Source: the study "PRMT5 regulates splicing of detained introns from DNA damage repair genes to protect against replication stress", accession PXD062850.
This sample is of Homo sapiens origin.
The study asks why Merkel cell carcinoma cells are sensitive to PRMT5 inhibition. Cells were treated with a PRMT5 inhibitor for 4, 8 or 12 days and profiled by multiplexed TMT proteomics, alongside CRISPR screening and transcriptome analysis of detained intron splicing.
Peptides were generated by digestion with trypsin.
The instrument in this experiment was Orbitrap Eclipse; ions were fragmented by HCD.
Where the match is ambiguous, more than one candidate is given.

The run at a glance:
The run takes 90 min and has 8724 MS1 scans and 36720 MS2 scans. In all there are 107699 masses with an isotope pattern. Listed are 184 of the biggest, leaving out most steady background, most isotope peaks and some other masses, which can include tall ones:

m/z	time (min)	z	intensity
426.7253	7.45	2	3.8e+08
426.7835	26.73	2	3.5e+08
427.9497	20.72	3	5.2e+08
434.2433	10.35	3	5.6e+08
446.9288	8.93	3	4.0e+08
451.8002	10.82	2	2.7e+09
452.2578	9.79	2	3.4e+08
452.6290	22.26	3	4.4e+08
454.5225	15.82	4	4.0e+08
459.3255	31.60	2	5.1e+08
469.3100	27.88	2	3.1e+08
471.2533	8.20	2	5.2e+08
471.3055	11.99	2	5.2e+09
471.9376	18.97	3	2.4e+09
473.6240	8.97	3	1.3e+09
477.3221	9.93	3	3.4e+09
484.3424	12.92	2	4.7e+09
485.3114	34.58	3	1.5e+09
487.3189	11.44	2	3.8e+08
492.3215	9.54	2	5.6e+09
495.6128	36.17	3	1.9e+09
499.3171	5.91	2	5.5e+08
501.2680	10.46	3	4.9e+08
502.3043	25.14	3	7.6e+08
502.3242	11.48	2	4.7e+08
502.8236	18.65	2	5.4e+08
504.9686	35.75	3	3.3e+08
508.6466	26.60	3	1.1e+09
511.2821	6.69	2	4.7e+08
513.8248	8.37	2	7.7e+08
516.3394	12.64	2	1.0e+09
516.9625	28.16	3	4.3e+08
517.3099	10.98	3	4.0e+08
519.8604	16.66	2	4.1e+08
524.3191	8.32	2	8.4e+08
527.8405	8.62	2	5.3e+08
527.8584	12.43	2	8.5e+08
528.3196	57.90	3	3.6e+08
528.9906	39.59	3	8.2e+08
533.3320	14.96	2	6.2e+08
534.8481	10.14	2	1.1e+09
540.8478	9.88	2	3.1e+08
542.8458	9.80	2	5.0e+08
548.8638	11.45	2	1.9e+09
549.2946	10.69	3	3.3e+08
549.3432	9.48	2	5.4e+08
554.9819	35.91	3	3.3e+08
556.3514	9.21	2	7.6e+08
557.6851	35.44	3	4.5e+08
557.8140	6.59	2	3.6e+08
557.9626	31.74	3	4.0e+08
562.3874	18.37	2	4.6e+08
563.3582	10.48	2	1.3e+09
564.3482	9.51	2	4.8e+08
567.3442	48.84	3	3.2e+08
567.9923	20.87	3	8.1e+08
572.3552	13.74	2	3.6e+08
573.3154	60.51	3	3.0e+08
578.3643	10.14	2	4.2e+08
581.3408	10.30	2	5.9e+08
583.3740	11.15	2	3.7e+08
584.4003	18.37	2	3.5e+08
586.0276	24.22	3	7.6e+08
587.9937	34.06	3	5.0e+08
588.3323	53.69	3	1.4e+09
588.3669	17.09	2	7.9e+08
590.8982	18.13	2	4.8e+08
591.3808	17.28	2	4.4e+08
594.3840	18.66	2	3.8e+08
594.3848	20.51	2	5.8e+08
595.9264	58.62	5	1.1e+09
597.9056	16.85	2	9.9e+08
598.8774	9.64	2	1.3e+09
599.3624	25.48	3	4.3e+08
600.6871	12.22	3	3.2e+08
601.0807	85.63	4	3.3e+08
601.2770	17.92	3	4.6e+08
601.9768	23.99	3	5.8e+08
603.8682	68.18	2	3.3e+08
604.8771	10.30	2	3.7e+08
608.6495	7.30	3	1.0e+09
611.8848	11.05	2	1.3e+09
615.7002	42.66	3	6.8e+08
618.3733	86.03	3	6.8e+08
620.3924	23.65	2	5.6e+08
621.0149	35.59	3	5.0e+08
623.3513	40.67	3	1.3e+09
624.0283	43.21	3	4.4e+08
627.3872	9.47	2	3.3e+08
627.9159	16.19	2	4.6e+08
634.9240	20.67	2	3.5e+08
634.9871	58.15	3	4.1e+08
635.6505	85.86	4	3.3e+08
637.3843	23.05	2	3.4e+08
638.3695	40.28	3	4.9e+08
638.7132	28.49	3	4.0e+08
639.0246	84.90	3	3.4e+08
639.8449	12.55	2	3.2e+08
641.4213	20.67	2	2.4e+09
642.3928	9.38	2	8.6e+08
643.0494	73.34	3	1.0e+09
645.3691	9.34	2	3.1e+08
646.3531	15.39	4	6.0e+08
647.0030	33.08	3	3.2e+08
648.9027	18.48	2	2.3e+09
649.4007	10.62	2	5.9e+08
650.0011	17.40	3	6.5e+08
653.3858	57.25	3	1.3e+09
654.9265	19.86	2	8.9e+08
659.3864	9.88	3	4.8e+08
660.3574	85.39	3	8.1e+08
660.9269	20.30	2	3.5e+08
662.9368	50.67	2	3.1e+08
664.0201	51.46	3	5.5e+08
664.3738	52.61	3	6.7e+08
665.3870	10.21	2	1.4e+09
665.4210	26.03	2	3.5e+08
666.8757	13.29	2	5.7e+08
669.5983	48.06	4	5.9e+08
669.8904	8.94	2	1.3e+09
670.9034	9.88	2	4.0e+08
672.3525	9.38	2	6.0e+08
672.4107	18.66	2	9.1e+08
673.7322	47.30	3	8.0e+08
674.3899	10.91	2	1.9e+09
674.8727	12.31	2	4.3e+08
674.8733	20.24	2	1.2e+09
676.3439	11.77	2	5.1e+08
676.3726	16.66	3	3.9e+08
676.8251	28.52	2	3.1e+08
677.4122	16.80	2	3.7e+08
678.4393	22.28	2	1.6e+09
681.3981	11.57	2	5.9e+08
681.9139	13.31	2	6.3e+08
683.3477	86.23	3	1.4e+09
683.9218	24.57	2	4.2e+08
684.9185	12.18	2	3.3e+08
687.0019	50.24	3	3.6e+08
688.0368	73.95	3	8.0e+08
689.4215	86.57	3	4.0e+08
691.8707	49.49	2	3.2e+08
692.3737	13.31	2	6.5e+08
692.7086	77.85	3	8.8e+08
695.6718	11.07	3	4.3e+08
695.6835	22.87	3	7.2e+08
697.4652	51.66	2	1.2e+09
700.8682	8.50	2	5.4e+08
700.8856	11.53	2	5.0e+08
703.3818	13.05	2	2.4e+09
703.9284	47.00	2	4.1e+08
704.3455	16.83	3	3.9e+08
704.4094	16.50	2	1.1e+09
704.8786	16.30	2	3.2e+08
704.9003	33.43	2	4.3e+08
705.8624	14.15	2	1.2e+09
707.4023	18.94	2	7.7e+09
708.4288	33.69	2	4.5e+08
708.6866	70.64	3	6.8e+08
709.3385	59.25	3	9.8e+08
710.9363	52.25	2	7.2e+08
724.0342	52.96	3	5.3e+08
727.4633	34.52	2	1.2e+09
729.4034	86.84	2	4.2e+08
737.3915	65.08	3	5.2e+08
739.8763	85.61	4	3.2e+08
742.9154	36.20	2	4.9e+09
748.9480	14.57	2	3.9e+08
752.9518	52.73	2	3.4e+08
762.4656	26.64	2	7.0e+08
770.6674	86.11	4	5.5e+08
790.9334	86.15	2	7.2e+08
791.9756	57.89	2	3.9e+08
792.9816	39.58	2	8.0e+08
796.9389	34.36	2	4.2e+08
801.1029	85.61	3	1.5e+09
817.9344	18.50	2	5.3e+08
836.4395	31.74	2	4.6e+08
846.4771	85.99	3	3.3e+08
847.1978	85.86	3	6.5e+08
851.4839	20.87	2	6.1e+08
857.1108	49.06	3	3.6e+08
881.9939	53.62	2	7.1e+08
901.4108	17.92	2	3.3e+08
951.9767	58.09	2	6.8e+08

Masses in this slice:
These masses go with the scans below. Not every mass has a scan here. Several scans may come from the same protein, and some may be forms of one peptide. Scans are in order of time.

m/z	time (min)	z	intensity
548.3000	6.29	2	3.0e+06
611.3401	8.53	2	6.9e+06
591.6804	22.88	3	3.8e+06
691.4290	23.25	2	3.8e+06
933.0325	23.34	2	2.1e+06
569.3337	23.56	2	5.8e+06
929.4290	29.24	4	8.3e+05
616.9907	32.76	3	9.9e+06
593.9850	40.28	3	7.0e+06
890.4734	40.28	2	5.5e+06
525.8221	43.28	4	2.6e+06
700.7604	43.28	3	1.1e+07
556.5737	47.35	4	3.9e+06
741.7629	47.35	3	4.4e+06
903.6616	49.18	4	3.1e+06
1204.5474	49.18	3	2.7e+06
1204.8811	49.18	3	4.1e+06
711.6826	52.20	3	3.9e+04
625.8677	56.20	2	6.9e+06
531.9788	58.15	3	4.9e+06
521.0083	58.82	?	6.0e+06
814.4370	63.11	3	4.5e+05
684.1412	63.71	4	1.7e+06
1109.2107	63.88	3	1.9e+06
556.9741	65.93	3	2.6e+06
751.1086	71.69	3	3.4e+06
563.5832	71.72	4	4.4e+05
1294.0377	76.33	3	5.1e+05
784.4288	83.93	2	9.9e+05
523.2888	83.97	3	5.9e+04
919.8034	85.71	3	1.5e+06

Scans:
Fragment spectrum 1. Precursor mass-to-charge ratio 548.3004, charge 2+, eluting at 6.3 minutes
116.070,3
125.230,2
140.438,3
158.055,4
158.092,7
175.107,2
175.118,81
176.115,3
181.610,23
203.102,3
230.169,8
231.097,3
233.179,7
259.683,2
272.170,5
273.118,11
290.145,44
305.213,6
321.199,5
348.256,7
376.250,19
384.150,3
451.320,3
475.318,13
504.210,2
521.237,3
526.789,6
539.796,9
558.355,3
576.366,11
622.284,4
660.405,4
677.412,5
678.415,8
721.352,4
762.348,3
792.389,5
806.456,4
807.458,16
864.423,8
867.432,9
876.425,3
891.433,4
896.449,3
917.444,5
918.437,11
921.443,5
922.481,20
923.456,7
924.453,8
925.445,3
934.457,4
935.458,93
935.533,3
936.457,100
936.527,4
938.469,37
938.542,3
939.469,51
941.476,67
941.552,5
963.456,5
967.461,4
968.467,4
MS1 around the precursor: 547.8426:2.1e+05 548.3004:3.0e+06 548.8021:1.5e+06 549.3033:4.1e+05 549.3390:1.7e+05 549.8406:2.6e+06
Interpretation: [+304.2071]-AVTTEDR (very strong)
Source protein: Signal peptide peptidase-like 2A (SPPL2A, Q8TCT8)
Peak assignments:
  158.092 y1-NH3
  175.118 y1
  273.118 y2-NH3
  290.145 y2
  305.213 whole tag
  348.256 a1
  376.250 b1
  475.318 b2
  558.355 b3-H2O
  576.366 b3
  677.412 b4
  806.456 b5

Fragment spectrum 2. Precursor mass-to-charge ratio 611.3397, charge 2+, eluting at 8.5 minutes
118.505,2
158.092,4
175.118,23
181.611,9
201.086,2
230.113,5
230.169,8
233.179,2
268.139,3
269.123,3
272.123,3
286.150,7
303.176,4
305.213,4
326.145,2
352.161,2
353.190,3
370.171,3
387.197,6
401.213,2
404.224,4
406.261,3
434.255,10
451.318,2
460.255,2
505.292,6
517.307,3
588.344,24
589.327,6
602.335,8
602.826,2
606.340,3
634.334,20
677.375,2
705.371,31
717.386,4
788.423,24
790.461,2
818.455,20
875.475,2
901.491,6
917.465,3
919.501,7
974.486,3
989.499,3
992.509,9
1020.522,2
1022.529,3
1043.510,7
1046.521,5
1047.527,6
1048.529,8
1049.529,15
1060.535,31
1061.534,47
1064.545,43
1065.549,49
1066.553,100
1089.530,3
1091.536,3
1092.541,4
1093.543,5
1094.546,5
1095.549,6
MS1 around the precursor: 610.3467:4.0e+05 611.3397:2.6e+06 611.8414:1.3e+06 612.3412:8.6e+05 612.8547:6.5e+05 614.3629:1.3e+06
Interpretation: [+304.2071]-EAEALTQR (very strong)
Source protein: Myosin-14 (MYH14, Q7Z406)
Peak assignments:
  158.092 y1-NH3
  175.118 y1
  272.123 AEA internal
  286.150 y2-NH3
  303.176 y2
  305.213 whole tag
  387.197 y3-NH3
  404.224 y3
  406.261 a1
  434.255 b1
  505.292 b2
  517.307 y4
  588.344 y5
  602.335 precursor-H2O^2
  602.826 precursor-NH3^2
  606.340 a3
  634.334 b3
  677.375 a4
  705.371 b4
  717.386 y6
  788.423 y7
  790.461 a5
  818.455 b5
  901.491 b6-H2O
  919.501 b6

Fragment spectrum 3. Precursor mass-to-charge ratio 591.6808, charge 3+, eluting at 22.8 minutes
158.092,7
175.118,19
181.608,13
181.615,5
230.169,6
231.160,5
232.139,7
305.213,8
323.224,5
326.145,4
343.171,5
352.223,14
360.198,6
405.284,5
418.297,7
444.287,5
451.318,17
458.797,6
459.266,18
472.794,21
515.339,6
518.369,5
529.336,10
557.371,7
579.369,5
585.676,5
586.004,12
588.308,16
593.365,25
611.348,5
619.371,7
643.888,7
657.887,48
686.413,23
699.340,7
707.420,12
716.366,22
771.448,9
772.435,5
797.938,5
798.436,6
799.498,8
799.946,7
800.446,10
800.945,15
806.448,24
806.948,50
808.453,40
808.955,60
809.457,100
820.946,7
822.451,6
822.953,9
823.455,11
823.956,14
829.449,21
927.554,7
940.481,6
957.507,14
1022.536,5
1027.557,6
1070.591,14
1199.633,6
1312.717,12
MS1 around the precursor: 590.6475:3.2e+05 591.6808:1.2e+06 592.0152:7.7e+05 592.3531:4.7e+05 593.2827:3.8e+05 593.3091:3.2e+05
Interpretation: [+304.2071]-RLELQLQEVQGR (very strong)
Source protein: Myosin-14 (MYH14, Q7Z406)
Peak assignments:
  158.092 y1-NH3
  175.118 y1
  231.160 b1^2
  232.139 y2
  305.213 whole tag
  343.171 y3-NH3
  352.223 b3^2
  360.198 y3
  459.266 y4
  472.794 b5^2
  529.336 b6^2
  557.371 b2-NH3
  585.676 precursor-H2O^3
  586.004 precursor-NH3^3
  588.308 y5
  593.365 b7^2
  657.887 b8^2
  686.413 b3-NH3
  699.340 y6-NH3
  707.420 b9^2
  716.366 y6
  771.448 b10^2
  799.498 b4-NH3
  829.449 y7
  927.554 b5-NH3
  940.481 y8-NH3
  957.507 y8
  1070.591 y9
  1199.633 y10
  1312.717 y11

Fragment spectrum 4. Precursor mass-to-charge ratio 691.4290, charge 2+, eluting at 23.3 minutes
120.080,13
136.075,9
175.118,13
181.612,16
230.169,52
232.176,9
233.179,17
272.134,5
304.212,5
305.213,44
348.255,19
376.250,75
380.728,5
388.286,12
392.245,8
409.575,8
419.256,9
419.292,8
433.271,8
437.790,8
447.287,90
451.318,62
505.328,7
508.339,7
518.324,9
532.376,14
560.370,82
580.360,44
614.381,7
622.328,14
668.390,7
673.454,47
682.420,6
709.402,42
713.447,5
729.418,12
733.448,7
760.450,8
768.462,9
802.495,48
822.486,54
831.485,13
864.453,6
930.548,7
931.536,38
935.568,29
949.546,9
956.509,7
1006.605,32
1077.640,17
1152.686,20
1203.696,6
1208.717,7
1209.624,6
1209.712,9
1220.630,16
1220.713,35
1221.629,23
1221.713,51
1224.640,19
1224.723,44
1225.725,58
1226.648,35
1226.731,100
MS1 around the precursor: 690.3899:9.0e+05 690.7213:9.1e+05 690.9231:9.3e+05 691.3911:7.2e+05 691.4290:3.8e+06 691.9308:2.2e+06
Interpretation: [+304.2071]-AAILEEK[+304.2071] (very strong)
Source protein: Myosin-14 (MYH14, Q7Z406) (or a close relative)
Peak assignments:
  305.213 whole tag
  348.255 a1
  376.250 b1
  419.292 a2
  447.287 b2
  451.318 y1
  532.376 a3
  560.370 b3
  580.360 y2
  673.454 b4
  682.420 precursor-H2O^2
  709.402 y3
  802.495 b5
  822.486 y4
  931.536 b6
  935.568 y5
  1006.605 y6

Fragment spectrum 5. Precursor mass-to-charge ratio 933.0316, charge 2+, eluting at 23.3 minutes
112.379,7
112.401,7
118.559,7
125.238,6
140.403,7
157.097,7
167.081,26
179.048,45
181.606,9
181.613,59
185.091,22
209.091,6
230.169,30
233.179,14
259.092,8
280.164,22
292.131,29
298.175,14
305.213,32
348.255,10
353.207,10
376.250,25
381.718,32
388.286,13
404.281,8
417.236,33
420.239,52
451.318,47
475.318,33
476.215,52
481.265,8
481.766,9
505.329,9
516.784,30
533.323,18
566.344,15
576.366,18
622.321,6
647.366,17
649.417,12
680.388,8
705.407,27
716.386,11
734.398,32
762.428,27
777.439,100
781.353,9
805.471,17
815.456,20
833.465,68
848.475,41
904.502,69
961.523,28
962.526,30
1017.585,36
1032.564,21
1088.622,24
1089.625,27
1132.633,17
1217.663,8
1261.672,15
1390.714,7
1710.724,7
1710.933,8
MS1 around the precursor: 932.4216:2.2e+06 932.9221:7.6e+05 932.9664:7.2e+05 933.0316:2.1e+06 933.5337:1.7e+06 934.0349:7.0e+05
Interpretation: [+304.2071]-DINSVAIAPNDK[+304.2071] (very strong)
Source protein: Transducin beta-like protein 3 (TBL3, Q12788)
Peak assignments:
  305.213 whole tag
  420.239 b1
  451.318 y1
  505.329 a2
  533.323 b2
  566.344 y2
  647.366 b3
  680.388 y3
  716.386 b4-H2O
  734.398 b4
  777.439 y4
  805.471 a5
  815.456 b5-H2O
  833.465 b5
  848.475 y5
  904.502 b6
  1017.585 b7
  1088.622 b8
  1089.625 b8 M+1

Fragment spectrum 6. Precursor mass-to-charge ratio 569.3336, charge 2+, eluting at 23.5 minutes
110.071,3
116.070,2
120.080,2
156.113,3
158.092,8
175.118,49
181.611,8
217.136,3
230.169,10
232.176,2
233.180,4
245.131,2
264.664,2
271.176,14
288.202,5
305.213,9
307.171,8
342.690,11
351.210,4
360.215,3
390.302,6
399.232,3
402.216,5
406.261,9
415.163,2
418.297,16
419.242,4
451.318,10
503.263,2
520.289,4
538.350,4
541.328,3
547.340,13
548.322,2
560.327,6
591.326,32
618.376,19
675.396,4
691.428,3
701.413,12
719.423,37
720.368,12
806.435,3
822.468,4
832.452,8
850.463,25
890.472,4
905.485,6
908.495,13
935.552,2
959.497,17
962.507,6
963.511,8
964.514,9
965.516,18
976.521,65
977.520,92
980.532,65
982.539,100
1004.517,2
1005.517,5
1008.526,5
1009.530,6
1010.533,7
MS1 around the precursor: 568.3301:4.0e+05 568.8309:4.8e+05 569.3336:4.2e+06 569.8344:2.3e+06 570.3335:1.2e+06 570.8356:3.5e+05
Interpretation: [+304.2071]-LEATMLR (very strong)
Source protein: Transducin beta-like protein 3 (TBL3, Q12788)
Peak assignments:
  158.092 y1-NH3
  175.118 y1
  271.176 y2-NH3
  288.202 y2
  305.213 whole tag
  390.302 a1
  402.216 y3-NH3
  418.297 b1
  419.242 y3
  503.263 y4-NH3
  520.289 y4
  547.340 b2
  560.327 precursor-H2O^2
  591.326 y5
  618.376 b3
  691.428 a4
  701.413 b4-H2O
  719.423 b4
  720.368 y6
  822.468 a5
  832.452 b5-H2O
  850.463 b5

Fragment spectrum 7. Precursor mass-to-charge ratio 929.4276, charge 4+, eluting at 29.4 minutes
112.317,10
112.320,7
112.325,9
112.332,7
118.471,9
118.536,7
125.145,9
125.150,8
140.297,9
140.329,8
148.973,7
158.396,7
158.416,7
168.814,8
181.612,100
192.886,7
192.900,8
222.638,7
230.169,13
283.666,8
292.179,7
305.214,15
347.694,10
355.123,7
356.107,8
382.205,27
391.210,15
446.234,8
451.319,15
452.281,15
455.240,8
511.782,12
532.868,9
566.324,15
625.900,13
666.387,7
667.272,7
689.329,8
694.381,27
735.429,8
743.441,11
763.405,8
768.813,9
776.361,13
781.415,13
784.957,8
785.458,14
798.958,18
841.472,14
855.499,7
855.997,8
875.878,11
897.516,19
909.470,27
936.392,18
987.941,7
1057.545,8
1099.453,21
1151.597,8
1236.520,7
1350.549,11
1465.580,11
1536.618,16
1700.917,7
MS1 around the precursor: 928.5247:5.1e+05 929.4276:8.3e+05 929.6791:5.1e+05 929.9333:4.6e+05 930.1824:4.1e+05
Interpretation: [+304.2071]-FNQSQLEAEENEQITIADNHYC[+57.0215]SSGQGQGR (very strong)
Source protein: TBC1 domain family member 5 (TBC1D5, Q92609)
Peak assignments:
  305.214 whole tag
  452.281 b1
  566.324 b2
  666.387 a3
  667.272 y12-NH3^2
  689.329 y7
  694.381 b3
  763.405 b4-H2O
  768.813 y14^2
  776.361 y8
  781.415 b4
  875.878 y16^2
  909.470 b5
  936.392 y9
  987.941 y18-NH3^2
  1099.453 y10
  1151.597 b7
  1236.520 y11
  1350.549 y12
  1465.580 y13
  1536.618 y14

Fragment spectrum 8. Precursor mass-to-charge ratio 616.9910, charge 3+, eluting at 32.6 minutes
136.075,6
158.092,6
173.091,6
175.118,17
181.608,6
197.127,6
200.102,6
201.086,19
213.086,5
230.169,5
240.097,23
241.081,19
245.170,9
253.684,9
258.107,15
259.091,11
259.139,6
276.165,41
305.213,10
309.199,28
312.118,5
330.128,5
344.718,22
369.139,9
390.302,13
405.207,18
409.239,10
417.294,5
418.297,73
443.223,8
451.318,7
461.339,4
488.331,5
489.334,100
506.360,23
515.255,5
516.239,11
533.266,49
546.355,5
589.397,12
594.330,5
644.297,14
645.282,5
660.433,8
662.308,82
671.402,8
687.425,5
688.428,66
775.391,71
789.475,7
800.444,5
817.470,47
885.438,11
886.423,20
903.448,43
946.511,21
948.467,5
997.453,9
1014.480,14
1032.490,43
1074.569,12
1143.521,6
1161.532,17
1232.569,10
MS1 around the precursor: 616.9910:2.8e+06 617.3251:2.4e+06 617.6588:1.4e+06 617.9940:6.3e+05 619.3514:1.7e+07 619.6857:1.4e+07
Interpretation: [+304.2071]-LAQAEEQLEQETR (very strong)
Source protein: Myosin-14 (MYH14, Q7Z406)
Peak assignments:
  158.092 y1-NH3
  173.091 AE-CO internal
  175.118 y1
  200.102 AQ internal
  201.086 AE internal
  240.097 EQ-H2O internal
  241.081 EE-H2O internal
  258.107 EQ internal
  259.091 EE internal
  259.139 y2-NH3
  276.165 y2
  305.213 whole tag
  312.118 AEE-H2O internal
  330.128 AEE internal
  390.302 a1
  405.207 y3
  418.297 b1
  443.223 y7-H2O^2
  461.339 a2
  489.334 b2
  515.255 y4-H2O
  516.239 y4-NH3
  533.266 y4
  589.397 a3
  644.297 y5-H2O
  645.282 y5-NH3
  660.433 a4
  662.308 y5
  671.402 b4-NH3
  688.428 b4
  775.391 y6
  789.475 a5
  800.444 b5-NH3
  817.470 b5
  885.438 y7-H2O
  886.423 y7-NH3
  903.448 y7
  946.511 b6
  1014.480 y8-H2O
  1032.490 y8
  1074.569 b7
  1143.521 y9-H2O
  1161.532 y9
  1232.569 y10

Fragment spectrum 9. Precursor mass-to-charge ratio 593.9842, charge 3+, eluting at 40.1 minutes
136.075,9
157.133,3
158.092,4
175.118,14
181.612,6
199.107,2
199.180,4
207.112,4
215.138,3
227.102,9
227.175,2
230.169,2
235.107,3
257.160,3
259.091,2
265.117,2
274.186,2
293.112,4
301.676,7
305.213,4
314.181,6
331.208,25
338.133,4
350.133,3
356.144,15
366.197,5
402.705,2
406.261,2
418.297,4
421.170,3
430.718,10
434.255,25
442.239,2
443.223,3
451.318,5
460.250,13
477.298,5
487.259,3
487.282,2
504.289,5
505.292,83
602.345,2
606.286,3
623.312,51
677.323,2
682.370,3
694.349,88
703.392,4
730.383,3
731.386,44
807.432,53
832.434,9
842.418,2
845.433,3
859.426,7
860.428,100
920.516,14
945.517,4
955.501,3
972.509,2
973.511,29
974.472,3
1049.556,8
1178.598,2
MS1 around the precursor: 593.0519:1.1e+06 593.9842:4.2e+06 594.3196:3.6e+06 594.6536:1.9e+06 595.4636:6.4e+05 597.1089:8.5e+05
Interpretation: [+304.2071]-EAPEELLAYEGVR (very strong)
Source protein: Transducin beta-like protein 3 (TBL3, Q12788)
Peak assignments:
  136.075 imm(Y)
  158.092 y1-NH3
  175.118 y1
  199.107 PE-CO internal
  199.180 LL-CO internal
  207.112 AY-CO internal
  227.102 PE internal
  227.175 LL internal
  235.107 AY internal
  257.160 y2-NH3
  259.091 EE internal
  265.117 YE-CO internal
  274.186 y2
  293.112 YE internal
  305.213 whole tag
  314.181 y3-NH3
  331.208 y3
  338.133 PEE-H2O internal
  350.133 YEG internal
  356.144 PEE internal
  406.261 a1
  421.170 AYEG internal
  434.255 b1
  442.239 y4-H2O
  443.223 y4-NH3
  460.250 y4
  477.298 a2
  487.282 b2-H2O
  505.292 b2
  602.345 b3
  606.286 y5-NH3
  623.312 y5
  677.323 y6-NH3
  694.349 y6
  703.392 a4
  731.386 b4
  807.432 y7
  832.434 a5
  842.418 b5-H2O
  860.428 b5
  920.516 y8
  945.517 a6
  955.501 b6-H2O
  973.511 b6
  1049.556 y9
  1178.598 y10

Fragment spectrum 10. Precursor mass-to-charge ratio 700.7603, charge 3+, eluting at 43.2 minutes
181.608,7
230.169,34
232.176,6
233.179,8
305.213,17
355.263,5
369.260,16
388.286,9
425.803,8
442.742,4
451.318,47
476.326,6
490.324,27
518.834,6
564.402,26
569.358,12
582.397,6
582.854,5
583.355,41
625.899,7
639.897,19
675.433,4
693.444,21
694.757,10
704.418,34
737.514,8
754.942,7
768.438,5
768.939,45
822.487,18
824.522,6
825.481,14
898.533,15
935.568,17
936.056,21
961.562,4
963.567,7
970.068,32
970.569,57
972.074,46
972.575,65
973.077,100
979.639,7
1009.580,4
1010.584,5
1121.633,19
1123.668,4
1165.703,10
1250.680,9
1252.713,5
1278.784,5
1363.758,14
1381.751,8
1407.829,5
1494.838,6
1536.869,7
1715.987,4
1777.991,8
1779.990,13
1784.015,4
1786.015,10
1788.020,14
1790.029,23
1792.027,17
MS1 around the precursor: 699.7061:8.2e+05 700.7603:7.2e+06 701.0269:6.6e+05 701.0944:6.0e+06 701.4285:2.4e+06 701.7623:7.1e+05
Interpretation: [+304.2071]-K[+304.2071]LEGELEELK[+304.2071] (very strong)
Source protein: Myosin-14 (MYH14, Q7Z406)
Peak assignments:
  305.213 whole tag
  369.260 b1^2
  425.803 b2^2
  451.318 y1
  490.324 b3^2
  518.834 b4^2
  564.402 y2
  583.355 b5^2
  639.897 b6^2
  675.433 y3-H2O
  693.444 y3
  694.757 precursor-H2O^3
  704.418 b7^2
  737.514 b1
  768.939 b8^2
  822.487 y4
  825.481 b9^2
  935.568 y5
  979.639 b3
  1121.633 y7
  1165.703 b5
  1250.680 y8
  1278.784 b6
  1363.758 y9
  1407.829 b7
  1536.869 b8

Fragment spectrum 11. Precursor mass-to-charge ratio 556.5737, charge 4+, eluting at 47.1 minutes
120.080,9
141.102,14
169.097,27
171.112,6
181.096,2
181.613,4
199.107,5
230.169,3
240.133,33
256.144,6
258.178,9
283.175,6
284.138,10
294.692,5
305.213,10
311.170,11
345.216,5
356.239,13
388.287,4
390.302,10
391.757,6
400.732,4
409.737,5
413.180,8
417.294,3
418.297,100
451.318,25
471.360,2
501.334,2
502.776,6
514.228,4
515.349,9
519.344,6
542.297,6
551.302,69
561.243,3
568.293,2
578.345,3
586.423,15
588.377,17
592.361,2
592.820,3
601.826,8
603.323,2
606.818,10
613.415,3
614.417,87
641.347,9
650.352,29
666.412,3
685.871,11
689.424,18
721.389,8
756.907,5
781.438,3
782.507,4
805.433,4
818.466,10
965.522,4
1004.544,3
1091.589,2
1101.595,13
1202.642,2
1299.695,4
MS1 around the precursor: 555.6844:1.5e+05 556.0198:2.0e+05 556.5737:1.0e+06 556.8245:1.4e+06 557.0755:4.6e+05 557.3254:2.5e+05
Interpretation: [+304.2071]-LPVPAAAPTPWETHK[+304.2071] (very strong)
Source protein: Transducin beta-like protein 3 (TBL3, Q12788)
Peak assignments:
  141.102 PA-CO internal
  169.097 PA internal
  171.112 PT-CO internal
  181.096 PT-H2O internal
  199.107 PT internal
  240.133 PAA internal
  256.144 PW-CO internal
  284.138 PW internal
  294.692 y2^2
  305.213 whole tag
  311.170 PAAA internal
  345.216 y3^2
  390.302 a1
  400.732 y4-H2O^2
  409.737 y4^2
  413.180 PWE internal
  418.297 b1
  451.318 y1
  502.776 y5^2
  514.228 TPWE internal
  515.349 b2
  542.297 y6-H2O^2
  551.302 y6^2
  586.423 a3
  588.377 y2
  592.820 y7-H2O^2
  601.826 y7^2
  614.417 b3
  641.347 y8-H2O^2
  650.352 y8^2
  685.871 y9^2
  689.424 y3
  721.389 y10^2
  756.907 y11^2
  782.507 b5
  805.433 y12^2
  818.466 y4
  1004.544 y5
  1101.595 y6
  1202.642 y7
  1299.695 y8

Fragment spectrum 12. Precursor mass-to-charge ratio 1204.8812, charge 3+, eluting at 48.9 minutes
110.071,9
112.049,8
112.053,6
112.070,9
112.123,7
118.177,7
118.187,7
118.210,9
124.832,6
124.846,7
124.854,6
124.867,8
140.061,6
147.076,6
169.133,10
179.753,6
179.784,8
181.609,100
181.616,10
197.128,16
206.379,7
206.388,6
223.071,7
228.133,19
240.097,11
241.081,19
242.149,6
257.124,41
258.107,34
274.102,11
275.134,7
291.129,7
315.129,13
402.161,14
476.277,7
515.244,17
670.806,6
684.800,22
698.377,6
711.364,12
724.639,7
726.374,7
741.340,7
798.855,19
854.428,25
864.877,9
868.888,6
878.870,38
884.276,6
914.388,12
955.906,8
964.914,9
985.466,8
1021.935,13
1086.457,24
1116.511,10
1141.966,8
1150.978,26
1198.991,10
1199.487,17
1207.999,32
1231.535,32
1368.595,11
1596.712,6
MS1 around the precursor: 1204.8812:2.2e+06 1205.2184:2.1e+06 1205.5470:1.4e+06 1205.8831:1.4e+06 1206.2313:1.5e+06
Interpretation: [+304.2071]-GNSYQMMDHLDC[+57.0215]ATNEENPVISGEQIVQQ with an M+1 precursor (very strong)
Source protein: Signal peptide peptidase-like 2A (SPPL2A, Q8TCT8)
Peak assignments:
  110.071 imm(H)
  147.076 y1
  169.133 PV-CO internal
  197.128 PV internal
  228.133 VQ internal
  242.149 QI internal
  257.124 y2-H2O
  258.107 y2-NH3
  274.102 SGE internal
  275.134 y2
  315.129 GEQ internal
  402.161 SGEQ internal
  476.277 b2
  684.800 b9^2
  698.377 a4
  726.374 b4
  741.340 b10^2
  798.855 b11^2
  854.428 b5
  878.870 b12^2
  914.388 b13^2
  955.906 b14-H2O^2
  964.914 b14^2
  985.466 b6
  1021.935 b15^2
  1086.457 b16^2
  1116.511 b7
  1141.966 b17-H2O^2
  1150.978 b17^2
  1198.991 b18-H2O^2
  1199.487 b18-NH3^2
  1207.999 b18^2
  1231.535 b8
  1368.595 b9
  1596.712 b11

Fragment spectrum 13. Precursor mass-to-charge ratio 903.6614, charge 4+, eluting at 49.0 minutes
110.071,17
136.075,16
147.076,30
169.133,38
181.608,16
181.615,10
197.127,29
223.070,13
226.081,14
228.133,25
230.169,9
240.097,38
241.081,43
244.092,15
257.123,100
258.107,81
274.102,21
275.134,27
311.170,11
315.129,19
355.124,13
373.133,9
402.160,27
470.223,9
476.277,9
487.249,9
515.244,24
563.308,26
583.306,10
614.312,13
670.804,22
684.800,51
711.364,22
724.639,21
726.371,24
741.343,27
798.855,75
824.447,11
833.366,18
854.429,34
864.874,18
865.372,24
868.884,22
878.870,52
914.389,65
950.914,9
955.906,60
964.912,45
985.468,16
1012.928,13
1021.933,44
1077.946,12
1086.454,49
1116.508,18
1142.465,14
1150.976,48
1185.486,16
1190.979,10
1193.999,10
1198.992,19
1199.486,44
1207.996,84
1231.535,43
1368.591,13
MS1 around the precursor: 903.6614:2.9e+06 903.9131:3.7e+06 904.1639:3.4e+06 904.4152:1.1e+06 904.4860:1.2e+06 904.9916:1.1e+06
Interpretation: [+304.2071]-GNSYQMMDHLDC[+57.0215]ATNEENPVISGEQIVQQ (very strong)
Source protein: Signal peptide peptidase-like 2A (SPPL2A, Q8TCT8)
Peak assignments:
  110.071 imm(H)
  136.075 imm(Y)
  147.076 y1
  169.133 PV-CO internal
  197.127 PV internal
  226.081 NE-H2O internal
  228.133 VQ internal
  244.092 NE internal
  257.123 y2-H2O
  258.107 y2-NH3
  274.102 SGE internal
  275.134 y2
  311.170 NPV internal
  315.129 GEQ internal
  355.124 NEE-H2O internal
  373.133 NEE internal
  402.160 SGEQ internal
  476.277 b2
  563.308 b3
  583.306 PVISGE internal
  684.800 b9^2
  726.371 b4
  741.343 b10^2
  798.855 b11^2
  854.429 b5
  878.870 b12^2
  914.389 b13^2
  955.906 b14-H2O^2
  964.912 b14^2
  985.468 b6
  1012.928 b15-H2O^2
  1021.933 b15^2
  1077.946 b16-NH3^2
  1086.454 b16^2
  1116.508 b7
  1142.465 b17-NH3^2
  1150.976 b17^2
  1198.992 b18-H2O^2
  1199.486 b18-NH3^2
  1207.996 b18^2
  1231.535 b8
  1368.591 b9

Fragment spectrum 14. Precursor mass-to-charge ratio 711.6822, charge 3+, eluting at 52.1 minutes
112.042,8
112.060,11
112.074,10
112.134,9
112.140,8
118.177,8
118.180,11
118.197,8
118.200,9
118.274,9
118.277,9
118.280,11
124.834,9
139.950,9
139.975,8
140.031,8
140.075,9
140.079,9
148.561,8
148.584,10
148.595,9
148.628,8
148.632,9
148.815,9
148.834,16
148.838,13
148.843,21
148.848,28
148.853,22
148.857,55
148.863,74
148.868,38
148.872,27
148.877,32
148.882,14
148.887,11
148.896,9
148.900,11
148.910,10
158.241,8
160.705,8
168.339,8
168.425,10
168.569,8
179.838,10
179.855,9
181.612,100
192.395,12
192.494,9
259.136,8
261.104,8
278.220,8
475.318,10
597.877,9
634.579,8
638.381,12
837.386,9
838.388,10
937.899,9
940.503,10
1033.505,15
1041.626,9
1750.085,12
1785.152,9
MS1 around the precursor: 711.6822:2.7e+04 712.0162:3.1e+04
Interpretation: [+304.2071]-AVYSTNC[+57.0215]PVWEEAFR (strong)
Source protein: Extended synaptotagmin-1 (ESYT1, Q9BSJ8)
Peak assignments:
  475.318 b2
  638.381 b3
  837.386 y6
  838.388 y6 M+1
  940.503 b6
  1033.505 y8

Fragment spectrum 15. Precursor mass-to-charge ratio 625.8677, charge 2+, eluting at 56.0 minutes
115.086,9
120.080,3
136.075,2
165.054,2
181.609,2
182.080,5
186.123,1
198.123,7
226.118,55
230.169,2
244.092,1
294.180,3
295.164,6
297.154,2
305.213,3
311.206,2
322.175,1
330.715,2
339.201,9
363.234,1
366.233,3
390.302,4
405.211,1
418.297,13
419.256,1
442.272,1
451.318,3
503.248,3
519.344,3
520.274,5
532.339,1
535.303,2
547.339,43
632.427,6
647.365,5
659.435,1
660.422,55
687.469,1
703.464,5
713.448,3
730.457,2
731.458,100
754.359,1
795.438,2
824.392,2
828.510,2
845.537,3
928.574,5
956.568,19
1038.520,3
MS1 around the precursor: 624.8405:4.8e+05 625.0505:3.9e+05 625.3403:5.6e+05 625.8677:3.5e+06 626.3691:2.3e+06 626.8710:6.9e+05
Interpretation: [+304.2071]-LEIAPQIY (very strong)
Source protein: TBC1 domain family member 5 (TBC1D5, Q92609)
Peak assignments:
  136.075 imm(Y)
  182.080 y1
  198.123 PQ-CO internal
  226.118 PQ internal
  295.164 y2
  297.154 APQ internal
  305.213 whole tag
  339.201 PQI internal
  390.302 a1
  405.211 y3-H2O
  418.297 b1
  503.248 y4-NH3
  519.344 a2
  520.274 y4
  547.339 b2
  632.427 a3
  660.422 b3
  703.464 a4
  713.448 b4-H2O
  731.458 b4
  828.510 b5
  928.574 a6
  956.568 b6

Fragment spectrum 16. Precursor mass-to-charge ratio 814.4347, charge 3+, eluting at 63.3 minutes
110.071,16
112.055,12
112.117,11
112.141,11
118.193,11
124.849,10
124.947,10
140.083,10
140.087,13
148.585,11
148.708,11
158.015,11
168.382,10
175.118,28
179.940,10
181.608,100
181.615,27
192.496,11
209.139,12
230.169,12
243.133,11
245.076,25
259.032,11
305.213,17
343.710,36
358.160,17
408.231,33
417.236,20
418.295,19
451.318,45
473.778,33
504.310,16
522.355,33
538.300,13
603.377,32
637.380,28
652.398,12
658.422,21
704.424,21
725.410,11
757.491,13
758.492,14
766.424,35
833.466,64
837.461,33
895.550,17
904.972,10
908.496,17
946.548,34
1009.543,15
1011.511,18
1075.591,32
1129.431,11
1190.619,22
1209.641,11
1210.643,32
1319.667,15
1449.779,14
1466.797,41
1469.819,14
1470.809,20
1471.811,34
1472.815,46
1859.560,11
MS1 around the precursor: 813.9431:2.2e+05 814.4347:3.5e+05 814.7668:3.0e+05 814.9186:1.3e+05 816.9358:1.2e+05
Interpretation: [+304.2071]-AQVTELEDELTAAEDAK[+304.2071] (very strong)
Source protein: Myosin-14 (MYH14, Q7Z406)
Peak assignments:
  305.213 whole tag
  358.160 LED internal
  451.318 y1
  504.310 b2
  522.355 y2
  603.377 b3
  637.380 y3
  704.424 b4
  766.424 y4
  833.466 b5
  837.461 y5
  908.496 y6
  946.548 b6
  1009.543 y7
  1075.591 b7
  1190.619 b8
  1319.667 b9

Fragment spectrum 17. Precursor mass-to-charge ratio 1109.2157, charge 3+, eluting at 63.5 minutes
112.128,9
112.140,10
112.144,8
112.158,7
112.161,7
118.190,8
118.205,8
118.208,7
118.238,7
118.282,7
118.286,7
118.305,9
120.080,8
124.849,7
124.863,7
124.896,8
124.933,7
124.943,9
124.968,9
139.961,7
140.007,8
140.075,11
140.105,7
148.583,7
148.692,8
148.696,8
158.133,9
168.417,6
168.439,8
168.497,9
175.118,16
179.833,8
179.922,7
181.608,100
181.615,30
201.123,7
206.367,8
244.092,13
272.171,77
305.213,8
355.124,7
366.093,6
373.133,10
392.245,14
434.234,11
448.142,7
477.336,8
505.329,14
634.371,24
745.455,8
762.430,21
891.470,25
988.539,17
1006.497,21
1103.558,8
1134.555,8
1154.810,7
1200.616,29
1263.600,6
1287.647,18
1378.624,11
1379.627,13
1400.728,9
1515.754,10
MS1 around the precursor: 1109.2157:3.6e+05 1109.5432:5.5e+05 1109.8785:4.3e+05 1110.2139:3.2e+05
Interpretation: [+304.2071]-SLEQEDQEDITAFDLSPDNEVLVTASR (very strong)
Source protein: Transducin beta-like protein 3 (TBL3, Q12788)
Peak assignments:
  120.080 imm(F)
  175.118 y1
  305.213 whole tag
  355.124 QED-H2O internal
  373.133 QED internal
  392.245 b1
  434.234 y4
  477.336 a2
  505.329 b2
  634.371 b3
  745.455 y7
  762.430 b4
  891.470 b5
  988.539 y9
  1006.497 b6
  1103.558 y10
  1134.555 b7
  1200.616 y11
  1263.600 b8
  1287.647 y12
  1378.624 b9
  1379.627 b9 M+1
  1400.728 y13
  1515.754 y14

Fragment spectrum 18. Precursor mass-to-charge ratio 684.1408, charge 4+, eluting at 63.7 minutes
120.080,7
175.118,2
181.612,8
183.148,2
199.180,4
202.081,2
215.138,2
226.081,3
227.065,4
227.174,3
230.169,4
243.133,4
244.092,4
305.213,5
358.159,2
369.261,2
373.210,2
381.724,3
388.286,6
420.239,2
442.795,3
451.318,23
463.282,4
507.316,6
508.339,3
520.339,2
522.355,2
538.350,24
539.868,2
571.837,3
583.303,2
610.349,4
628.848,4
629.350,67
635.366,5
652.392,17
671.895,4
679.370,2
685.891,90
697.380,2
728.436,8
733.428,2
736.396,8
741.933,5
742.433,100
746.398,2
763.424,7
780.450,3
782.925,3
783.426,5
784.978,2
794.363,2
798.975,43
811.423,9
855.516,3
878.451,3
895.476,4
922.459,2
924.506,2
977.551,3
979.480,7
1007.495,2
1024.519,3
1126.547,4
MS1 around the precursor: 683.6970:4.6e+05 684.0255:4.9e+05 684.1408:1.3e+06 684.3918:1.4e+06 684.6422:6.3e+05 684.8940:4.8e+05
Interpretation: [+304.2071]-K[+304.2071]FEEDLLLLEDQNSK[+304.2071] (very strong)
Source protein: Myosin-14 (MYH14, Q7Z406)
Peak assignments:
  120.080 imm(F)
  199.180 LL-CO internal
  202.081 NS internal
  215.138 LE-CO internal
  227.174 LL internal
  243.133 LE internal
  244.092 DQ internal
  305.213 whole tag
  358.159 EDL internal
  369.261 b1^2
  381.724 y4-H2O^2
  442.795 b2^2
  451.318 y1
  507.316 b3^2
  520.339 y2-H2O
  538.350 y2
  571.837 b4^2
  629.350 b5^2
  635.366 y3-NH3
  652.392 y3
  685.891 b6^2
  733.428 b7-H2O^2
  742.433 b7^2
  763.424 y4-NH3
  780.450 y4
  798.975 b8^2
  855.516 b9^2
  878.451 y5-NH3
  895.476 y5
  977.551 b11^2
  1007.495 y6-NH3
  1024.519 y6
Probably mixed in: [+304.2071]-SAFSNLFGGEPLSYTR [z=3] - y1 175.118, b2 463.282, b3 610.349, b4 697.380, y6 736.396, b5 811.423, y8 922.459, b6 924.506, y9 979.480, y10 1126.547

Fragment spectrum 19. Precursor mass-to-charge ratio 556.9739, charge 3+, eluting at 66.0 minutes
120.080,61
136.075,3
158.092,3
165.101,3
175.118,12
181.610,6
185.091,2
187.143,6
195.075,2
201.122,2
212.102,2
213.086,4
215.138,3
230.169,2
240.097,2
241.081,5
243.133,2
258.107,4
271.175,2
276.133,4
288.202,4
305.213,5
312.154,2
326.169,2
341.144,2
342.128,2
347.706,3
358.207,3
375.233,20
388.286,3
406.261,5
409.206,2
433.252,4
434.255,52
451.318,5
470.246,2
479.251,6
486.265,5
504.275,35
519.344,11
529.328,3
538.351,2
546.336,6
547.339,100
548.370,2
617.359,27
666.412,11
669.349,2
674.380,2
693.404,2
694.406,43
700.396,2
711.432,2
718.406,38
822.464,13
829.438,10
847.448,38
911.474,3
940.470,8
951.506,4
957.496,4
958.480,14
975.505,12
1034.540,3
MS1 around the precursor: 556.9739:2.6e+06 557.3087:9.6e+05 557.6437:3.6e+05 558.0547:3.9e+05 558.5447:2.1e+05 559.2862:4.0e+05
Interpretation: [+304.2071]-ELFQETLESLR (very strong)
Source protein: Myosin-14 (MYH14, Q7Z406)
Peak assignments:
  120.080 imm(F)
  158.092 y1-NH3
  175.118 y1
  187.143 TL-CO internal
  201.122 SL internal
  215.138 TL internal
  240.097 QE-H2O internal
  243.133 LE internal
  258.107 QE internal
  271.175 y2-NH3
  276.133 FQ internal
  288.202 y2
  305.213 whole tag
  358.207 y3-NH3
  375.233 y3
  406.261 a1
  434.255 b1
  479.251 y8-H2O^2
  486.265 y4-H2O
  504.275 y4
  519.344 a2
  529.328 b2-H2O
  547.339 b2
  617.359 y5
  666.412 a3
  694.406 b3
  700.396 y6-H2O
  718.406 y6
  822.464 b4
  829.438 y7-H2O
  847.448 y7
  951.506 b5
  957.496 y8-H2O
  958.480 y8-NH3
  975.505 y8
  1034.540 b6-H2O

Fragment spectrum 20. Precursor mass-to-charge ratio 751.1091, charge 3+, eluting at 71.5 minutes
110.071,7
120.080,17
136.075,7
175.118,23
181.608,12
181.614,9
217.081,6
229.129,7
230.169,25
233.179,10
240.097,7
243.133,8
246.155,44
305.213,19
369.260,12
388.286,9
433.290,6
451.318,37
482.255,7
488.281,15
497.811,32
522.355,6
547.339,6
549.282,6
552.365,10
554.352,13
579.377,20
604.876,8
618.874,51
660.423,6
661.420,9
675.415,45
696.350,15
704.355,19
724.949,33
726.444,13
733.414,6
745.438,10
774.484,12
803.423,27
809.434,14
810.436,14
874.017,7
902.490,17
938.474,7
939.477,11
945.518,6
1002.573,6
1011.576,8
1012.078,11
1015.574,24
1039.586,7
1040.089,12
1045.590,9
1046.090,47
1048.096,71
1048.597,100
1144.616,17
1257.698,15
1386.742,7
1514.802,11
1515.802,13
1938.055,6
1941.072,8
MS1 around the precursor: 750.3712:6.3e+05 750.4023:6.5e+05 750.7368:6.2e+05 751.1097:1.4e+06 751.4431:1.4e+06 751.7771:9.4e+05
Interpretation: [+304.2071]-K[+304.2071]QELELVVSELEAR (very strong)
Source protein: Myosin-14 (MYH14, Q7Z406)
Peak assignments:
  175.118 y1
  217.081 SE internal
  229.129 y2-NH3
  243.133 EL internal
  246.155 y2
  305.213 whole tag
  369.260 b1^2
  433.290 b2^2
  488.281 y4
  497.811 b3^2
  554.352 b4^2
  618.874 b5^2
  675.415 b6^2
  704.355 y6
  724.949 b7^2
  745.438 precursor-NH3^3
  774.484 b8^2
  803.423 y7
  902.490 y8
  1015.574 y9
  1144.616 y10
  1257.698 y11
  1386.742 y12
  1514.802 y13
  1515.802 y13 M+1

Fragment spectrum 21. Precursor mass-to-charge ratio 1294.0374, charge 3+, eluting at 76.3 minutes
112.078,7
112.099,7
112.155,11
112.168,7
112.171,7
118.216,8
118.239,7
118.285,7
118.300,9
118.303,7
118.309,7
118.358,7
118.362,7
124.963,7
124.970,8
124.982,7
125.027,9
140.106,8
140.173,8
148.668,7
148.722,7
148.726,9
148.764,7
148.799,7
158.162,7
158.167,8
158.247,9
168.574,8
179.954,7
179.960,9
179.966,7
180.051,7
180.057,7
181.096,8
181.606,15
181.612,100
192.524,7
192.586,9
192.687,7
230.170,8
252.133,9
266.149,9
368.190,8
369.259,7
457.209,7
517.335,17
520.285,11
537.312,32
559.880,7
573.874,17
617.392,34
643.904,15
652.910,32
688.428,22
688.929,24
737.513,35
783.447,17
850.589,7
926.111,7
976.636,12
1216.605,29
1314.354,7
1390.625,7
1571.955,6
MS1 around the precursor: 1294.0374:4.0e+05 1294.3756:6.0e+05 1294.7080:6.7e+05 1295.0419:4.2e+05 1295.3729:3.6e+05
Interpretation: [+304.2071]-K[+304.2071]PAAGLSAAPVPTAPAAGAPLMDFGNDFVPPAPR (strong)
Source protein: Reticulon-4 (RTN4, Q9NQC3)
Peak assignments:
  266.149 PPA internal
  368.190 PAAGA internal
  369.259 b1^2
  457.209 PLMD internal
  517.335 b5^2
  520.285 y5-NH3
  537.312 y5
  573.874 b6^2
  617.392 b7^2
  643.904 b8-H2O^2
  652.910 b8^2
  688.428 b9^2
  688.929 b9^2 M+1
  737.513 b1
  783.447 y7
  976.636 b4
  1216.605 y11
  1571.955 b11

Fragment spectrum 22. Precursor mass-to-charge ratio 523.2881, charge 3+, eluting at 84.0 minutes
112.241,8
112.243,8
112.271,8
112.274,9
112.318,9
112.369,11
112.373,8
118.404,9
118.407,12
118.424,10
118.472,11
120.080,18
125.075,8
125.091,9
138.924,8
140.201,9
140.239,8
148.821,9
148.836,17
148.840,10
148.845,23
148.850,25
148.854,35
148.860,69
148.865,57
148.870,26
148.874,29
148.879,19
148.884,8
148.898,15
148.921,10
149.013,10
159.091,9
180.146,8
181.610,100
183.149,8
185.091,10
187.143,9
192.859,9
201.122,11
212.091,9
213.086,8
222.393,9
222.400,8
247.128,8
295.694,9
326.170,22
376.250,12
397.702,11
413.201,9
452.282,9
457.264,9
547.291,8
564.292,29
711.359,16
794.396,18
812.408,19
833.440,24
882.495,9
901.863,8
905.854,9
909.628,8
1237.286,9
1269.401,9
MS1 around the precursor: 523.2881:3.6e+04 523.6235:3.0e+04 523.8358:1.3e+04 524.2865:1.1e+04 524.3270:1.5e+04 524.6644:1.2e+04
Interpretation: [+304.2071]-DSGFTIVSPLDI (strong)
Source protein: TBC1 domain family member 5 (TBC1D5, Q92609)
Peak assignments:
  120.080 imm(F)
  247.128 y2
  457.264 y4
  564.292 b3
  711.359 b4
  794.396 b5-H2O
  812.408 b5

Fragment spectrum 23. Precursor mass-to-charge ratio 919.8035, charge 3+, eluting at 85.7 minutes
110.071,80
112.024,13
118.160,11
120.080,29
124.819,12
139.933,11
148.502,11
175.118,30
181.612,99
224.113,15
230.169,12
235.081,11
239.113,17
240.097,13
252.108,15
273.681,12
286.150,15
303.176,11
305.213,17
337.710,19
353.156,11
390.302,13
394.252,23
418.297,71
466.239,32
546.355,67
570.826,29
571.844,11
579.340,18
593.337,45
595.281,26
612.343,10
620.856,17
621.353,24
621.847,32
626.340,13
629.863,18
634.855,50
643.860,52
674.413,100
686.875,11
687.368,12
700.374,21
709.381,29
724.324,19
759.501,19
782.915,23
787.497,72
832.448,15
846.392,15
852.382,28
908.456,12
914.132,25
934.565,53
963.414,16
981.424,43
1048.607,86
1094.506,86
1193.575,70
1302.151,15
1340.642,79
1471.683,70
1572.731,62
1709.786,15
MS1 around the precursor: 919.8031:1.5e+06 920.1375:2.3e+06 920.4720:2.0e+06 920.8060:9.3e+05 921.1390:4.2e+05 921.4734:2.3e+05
Interpretation: [+304.2071]-LQQLFNHTMFVLEQEEYQR (very strong)
Source protein: Myosin-14 (MYH14, Q7Z406)
Peak assignments:
  110.071 imm(H)
  120.080 imm(F)
  175.118 y1
  224.113 NH-CO internal
  239.113 HT internal
  252.108 NH internal
  286.150 y2-NH3
  303.176 y2
  305.213 whole tag
  353.156 NHT internal
  390.302 a1
  418.297 b1
  466.239 y3
  546.355 b2
  593.337 b7^2
  595.281 y4
  634.855 b8-H2O^2
  643.860 b8^2
  674.413 b3
  700.374 b9-H2O^2
  709.381 b9^2
  724.324 y5
  759.501 a4
  782.915 b10^2
  787.497 b4
  832.448 b11^2
  846.392 y13-H2O^2
  852.382 y6
  914.132 precursor-NH3^3
  934.565 b5
  963.414 y7-H2O
  981.424 y7
  1048.607 b6
  1094.506 y8
  1193.575 y9
  1340.642 y10
  1471.683 y11
  1572.731 y12
  1709.786 y13

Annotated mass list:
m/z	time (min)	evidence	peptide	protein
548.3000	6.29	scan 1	[+304.2071]-AVTTEDR	SPPL2A
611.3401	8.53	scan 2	[+304.2071]-EAEALTQR	MYH14
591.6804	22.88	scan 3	[+304.2071]-RLELQLQEVQGR	MYH14
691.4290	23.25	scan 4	[+304.2071]-AAILEEK[+304.2071]	MYH14 (or a close relative)
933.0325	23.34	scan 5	[+304.2071]-DINSVAIAPNDK[+304.2071]	TBL3
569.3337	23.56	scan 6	[+304.2071]-LEATMLR	TBL3
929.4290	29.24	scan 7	[+304.2071]-FNQSQLEAEENEQITIADNHYC[+57.0215]SSGQGQGR	TBC1D5
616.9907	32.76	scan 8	[+304.2071]-LAQAEEQLEQETR	MYH14
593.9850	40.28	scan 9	[+304.2071]-EAPEELLAYEGVR	TBL3
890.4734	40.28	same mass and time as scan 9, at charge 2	[+304.2071]-EAPEELLAYEGVR	TBL3
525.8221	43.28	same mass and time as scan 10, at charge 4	[+304.2071]-K[+304.2071]LEGELEELK[+304.2071]	MYH14
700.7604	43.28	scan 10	[+304.2071]-K[+304.2071]LEGELEELK[+304.2071]	MYH14
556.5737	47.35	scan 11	[+304.2071]-LPVPAAAPTPWETHK[+304.2071]	TBL3
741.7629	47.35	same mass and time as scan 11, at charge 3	[+304.2071]-LPVPAAAPTPWETHK[+304.2071]	TBL3
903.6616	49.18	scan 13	[+304.2071]-GNSYQMMDHLDC[+57.0215]ATNEENPVISGEQIVQQ	SPPL2A
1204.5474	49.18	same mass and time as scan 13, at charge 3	[+304.2071]-GNSYQMMDHLDC[+57.0215]ATNEENPVISGEQIVQQ	SPPL2A
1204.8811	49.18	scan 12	[+304.2071]-GNSYQMMDHLDC[+57.0215]ATNEENPVISGEQIVQQ with an M+1 precursor	SPPL2A
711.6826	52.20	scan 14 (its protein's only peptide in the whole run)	[+304.2071]-AVYSTNC[+57.0215]PVWEEAFR	ESYT1 (rests on one peptide)
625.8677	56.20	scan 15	[+304.2071]-LEIAPQIY	TBC1D5
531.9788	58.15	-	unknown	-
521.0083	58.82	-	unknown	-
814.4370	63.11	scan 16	[+304.2071]-AQVTELEDELTAAEDAK[+304.2071]	MYH14
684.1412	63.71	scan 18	[+304.2071]-K[+304.2071]FEEDLLLLEDQNSK[+304.2071]	MYH14
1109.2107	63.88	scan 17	[+304.2071]-SLEQEDQEDITAFDLSPDNEVLVTASR	TBL3
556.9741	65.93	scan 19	[+304.2071]-ELFQETLESLR	MYH14
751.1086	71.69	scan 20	[+304.2071]-K[+304.2071]QELELVVSELEAR	MYH14
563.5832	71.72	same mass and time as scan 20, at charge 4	[+304.2071]-K[+304.2071]QELELVVSELEAR	MYH14
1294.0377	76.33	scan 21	[+304.2071]-K[+304.2071]PAAGLSAAPVPTAPAAGAPLMDFGNDFVPPAPR	RTN4
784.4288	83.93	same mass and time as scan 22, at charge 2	[+304.2071]-DSGFTIVSPLDI	TBC1D5
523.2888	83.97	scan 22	[+304.2071]-DSGFTIVSPLDI	TBC1D5
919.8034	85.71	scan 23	[+304.2071]-LQQLFNHTMFVLEQEEYQR	MYH14

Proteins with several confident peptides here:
- Scans 1, 12 and 13: 2 peptides of Signal peptide peptidase-like 2A (SPPL2A, Q8TCT8). These scans cover residues 200-206 and 492-520 of its 520 residues.
- Scans 2, 3, 4, 8, 10, 16, 18, 19, 20 and 23: 10 peptides of Myosin-14 (MYH14, Q7Z406). These scans cover residues 343-353, 502-520, 934-947, 999-1013, 1273-1284, 1417-1424, 1563-1579, 1638-1647, 1742-1748 and 1840-1852 of its 1995 residues. 1 of the peptides could also come from a close relative.
- Scans 5, 6, 9, 11 and 17: 5 peptides of Transducin beta-like protein 3 (TBL3, Q12788). These scans cover residues 60-86, 481-492, 699-705, 742-754 and 790-804 of its 808 residues.
- Scans 7, 15 and 22: 3 peptides of TBC1 domain family member 5 (TBC1D5, Q92609). These scans cover residues 323-330, 655-684 and 784-795 of its 795 residues.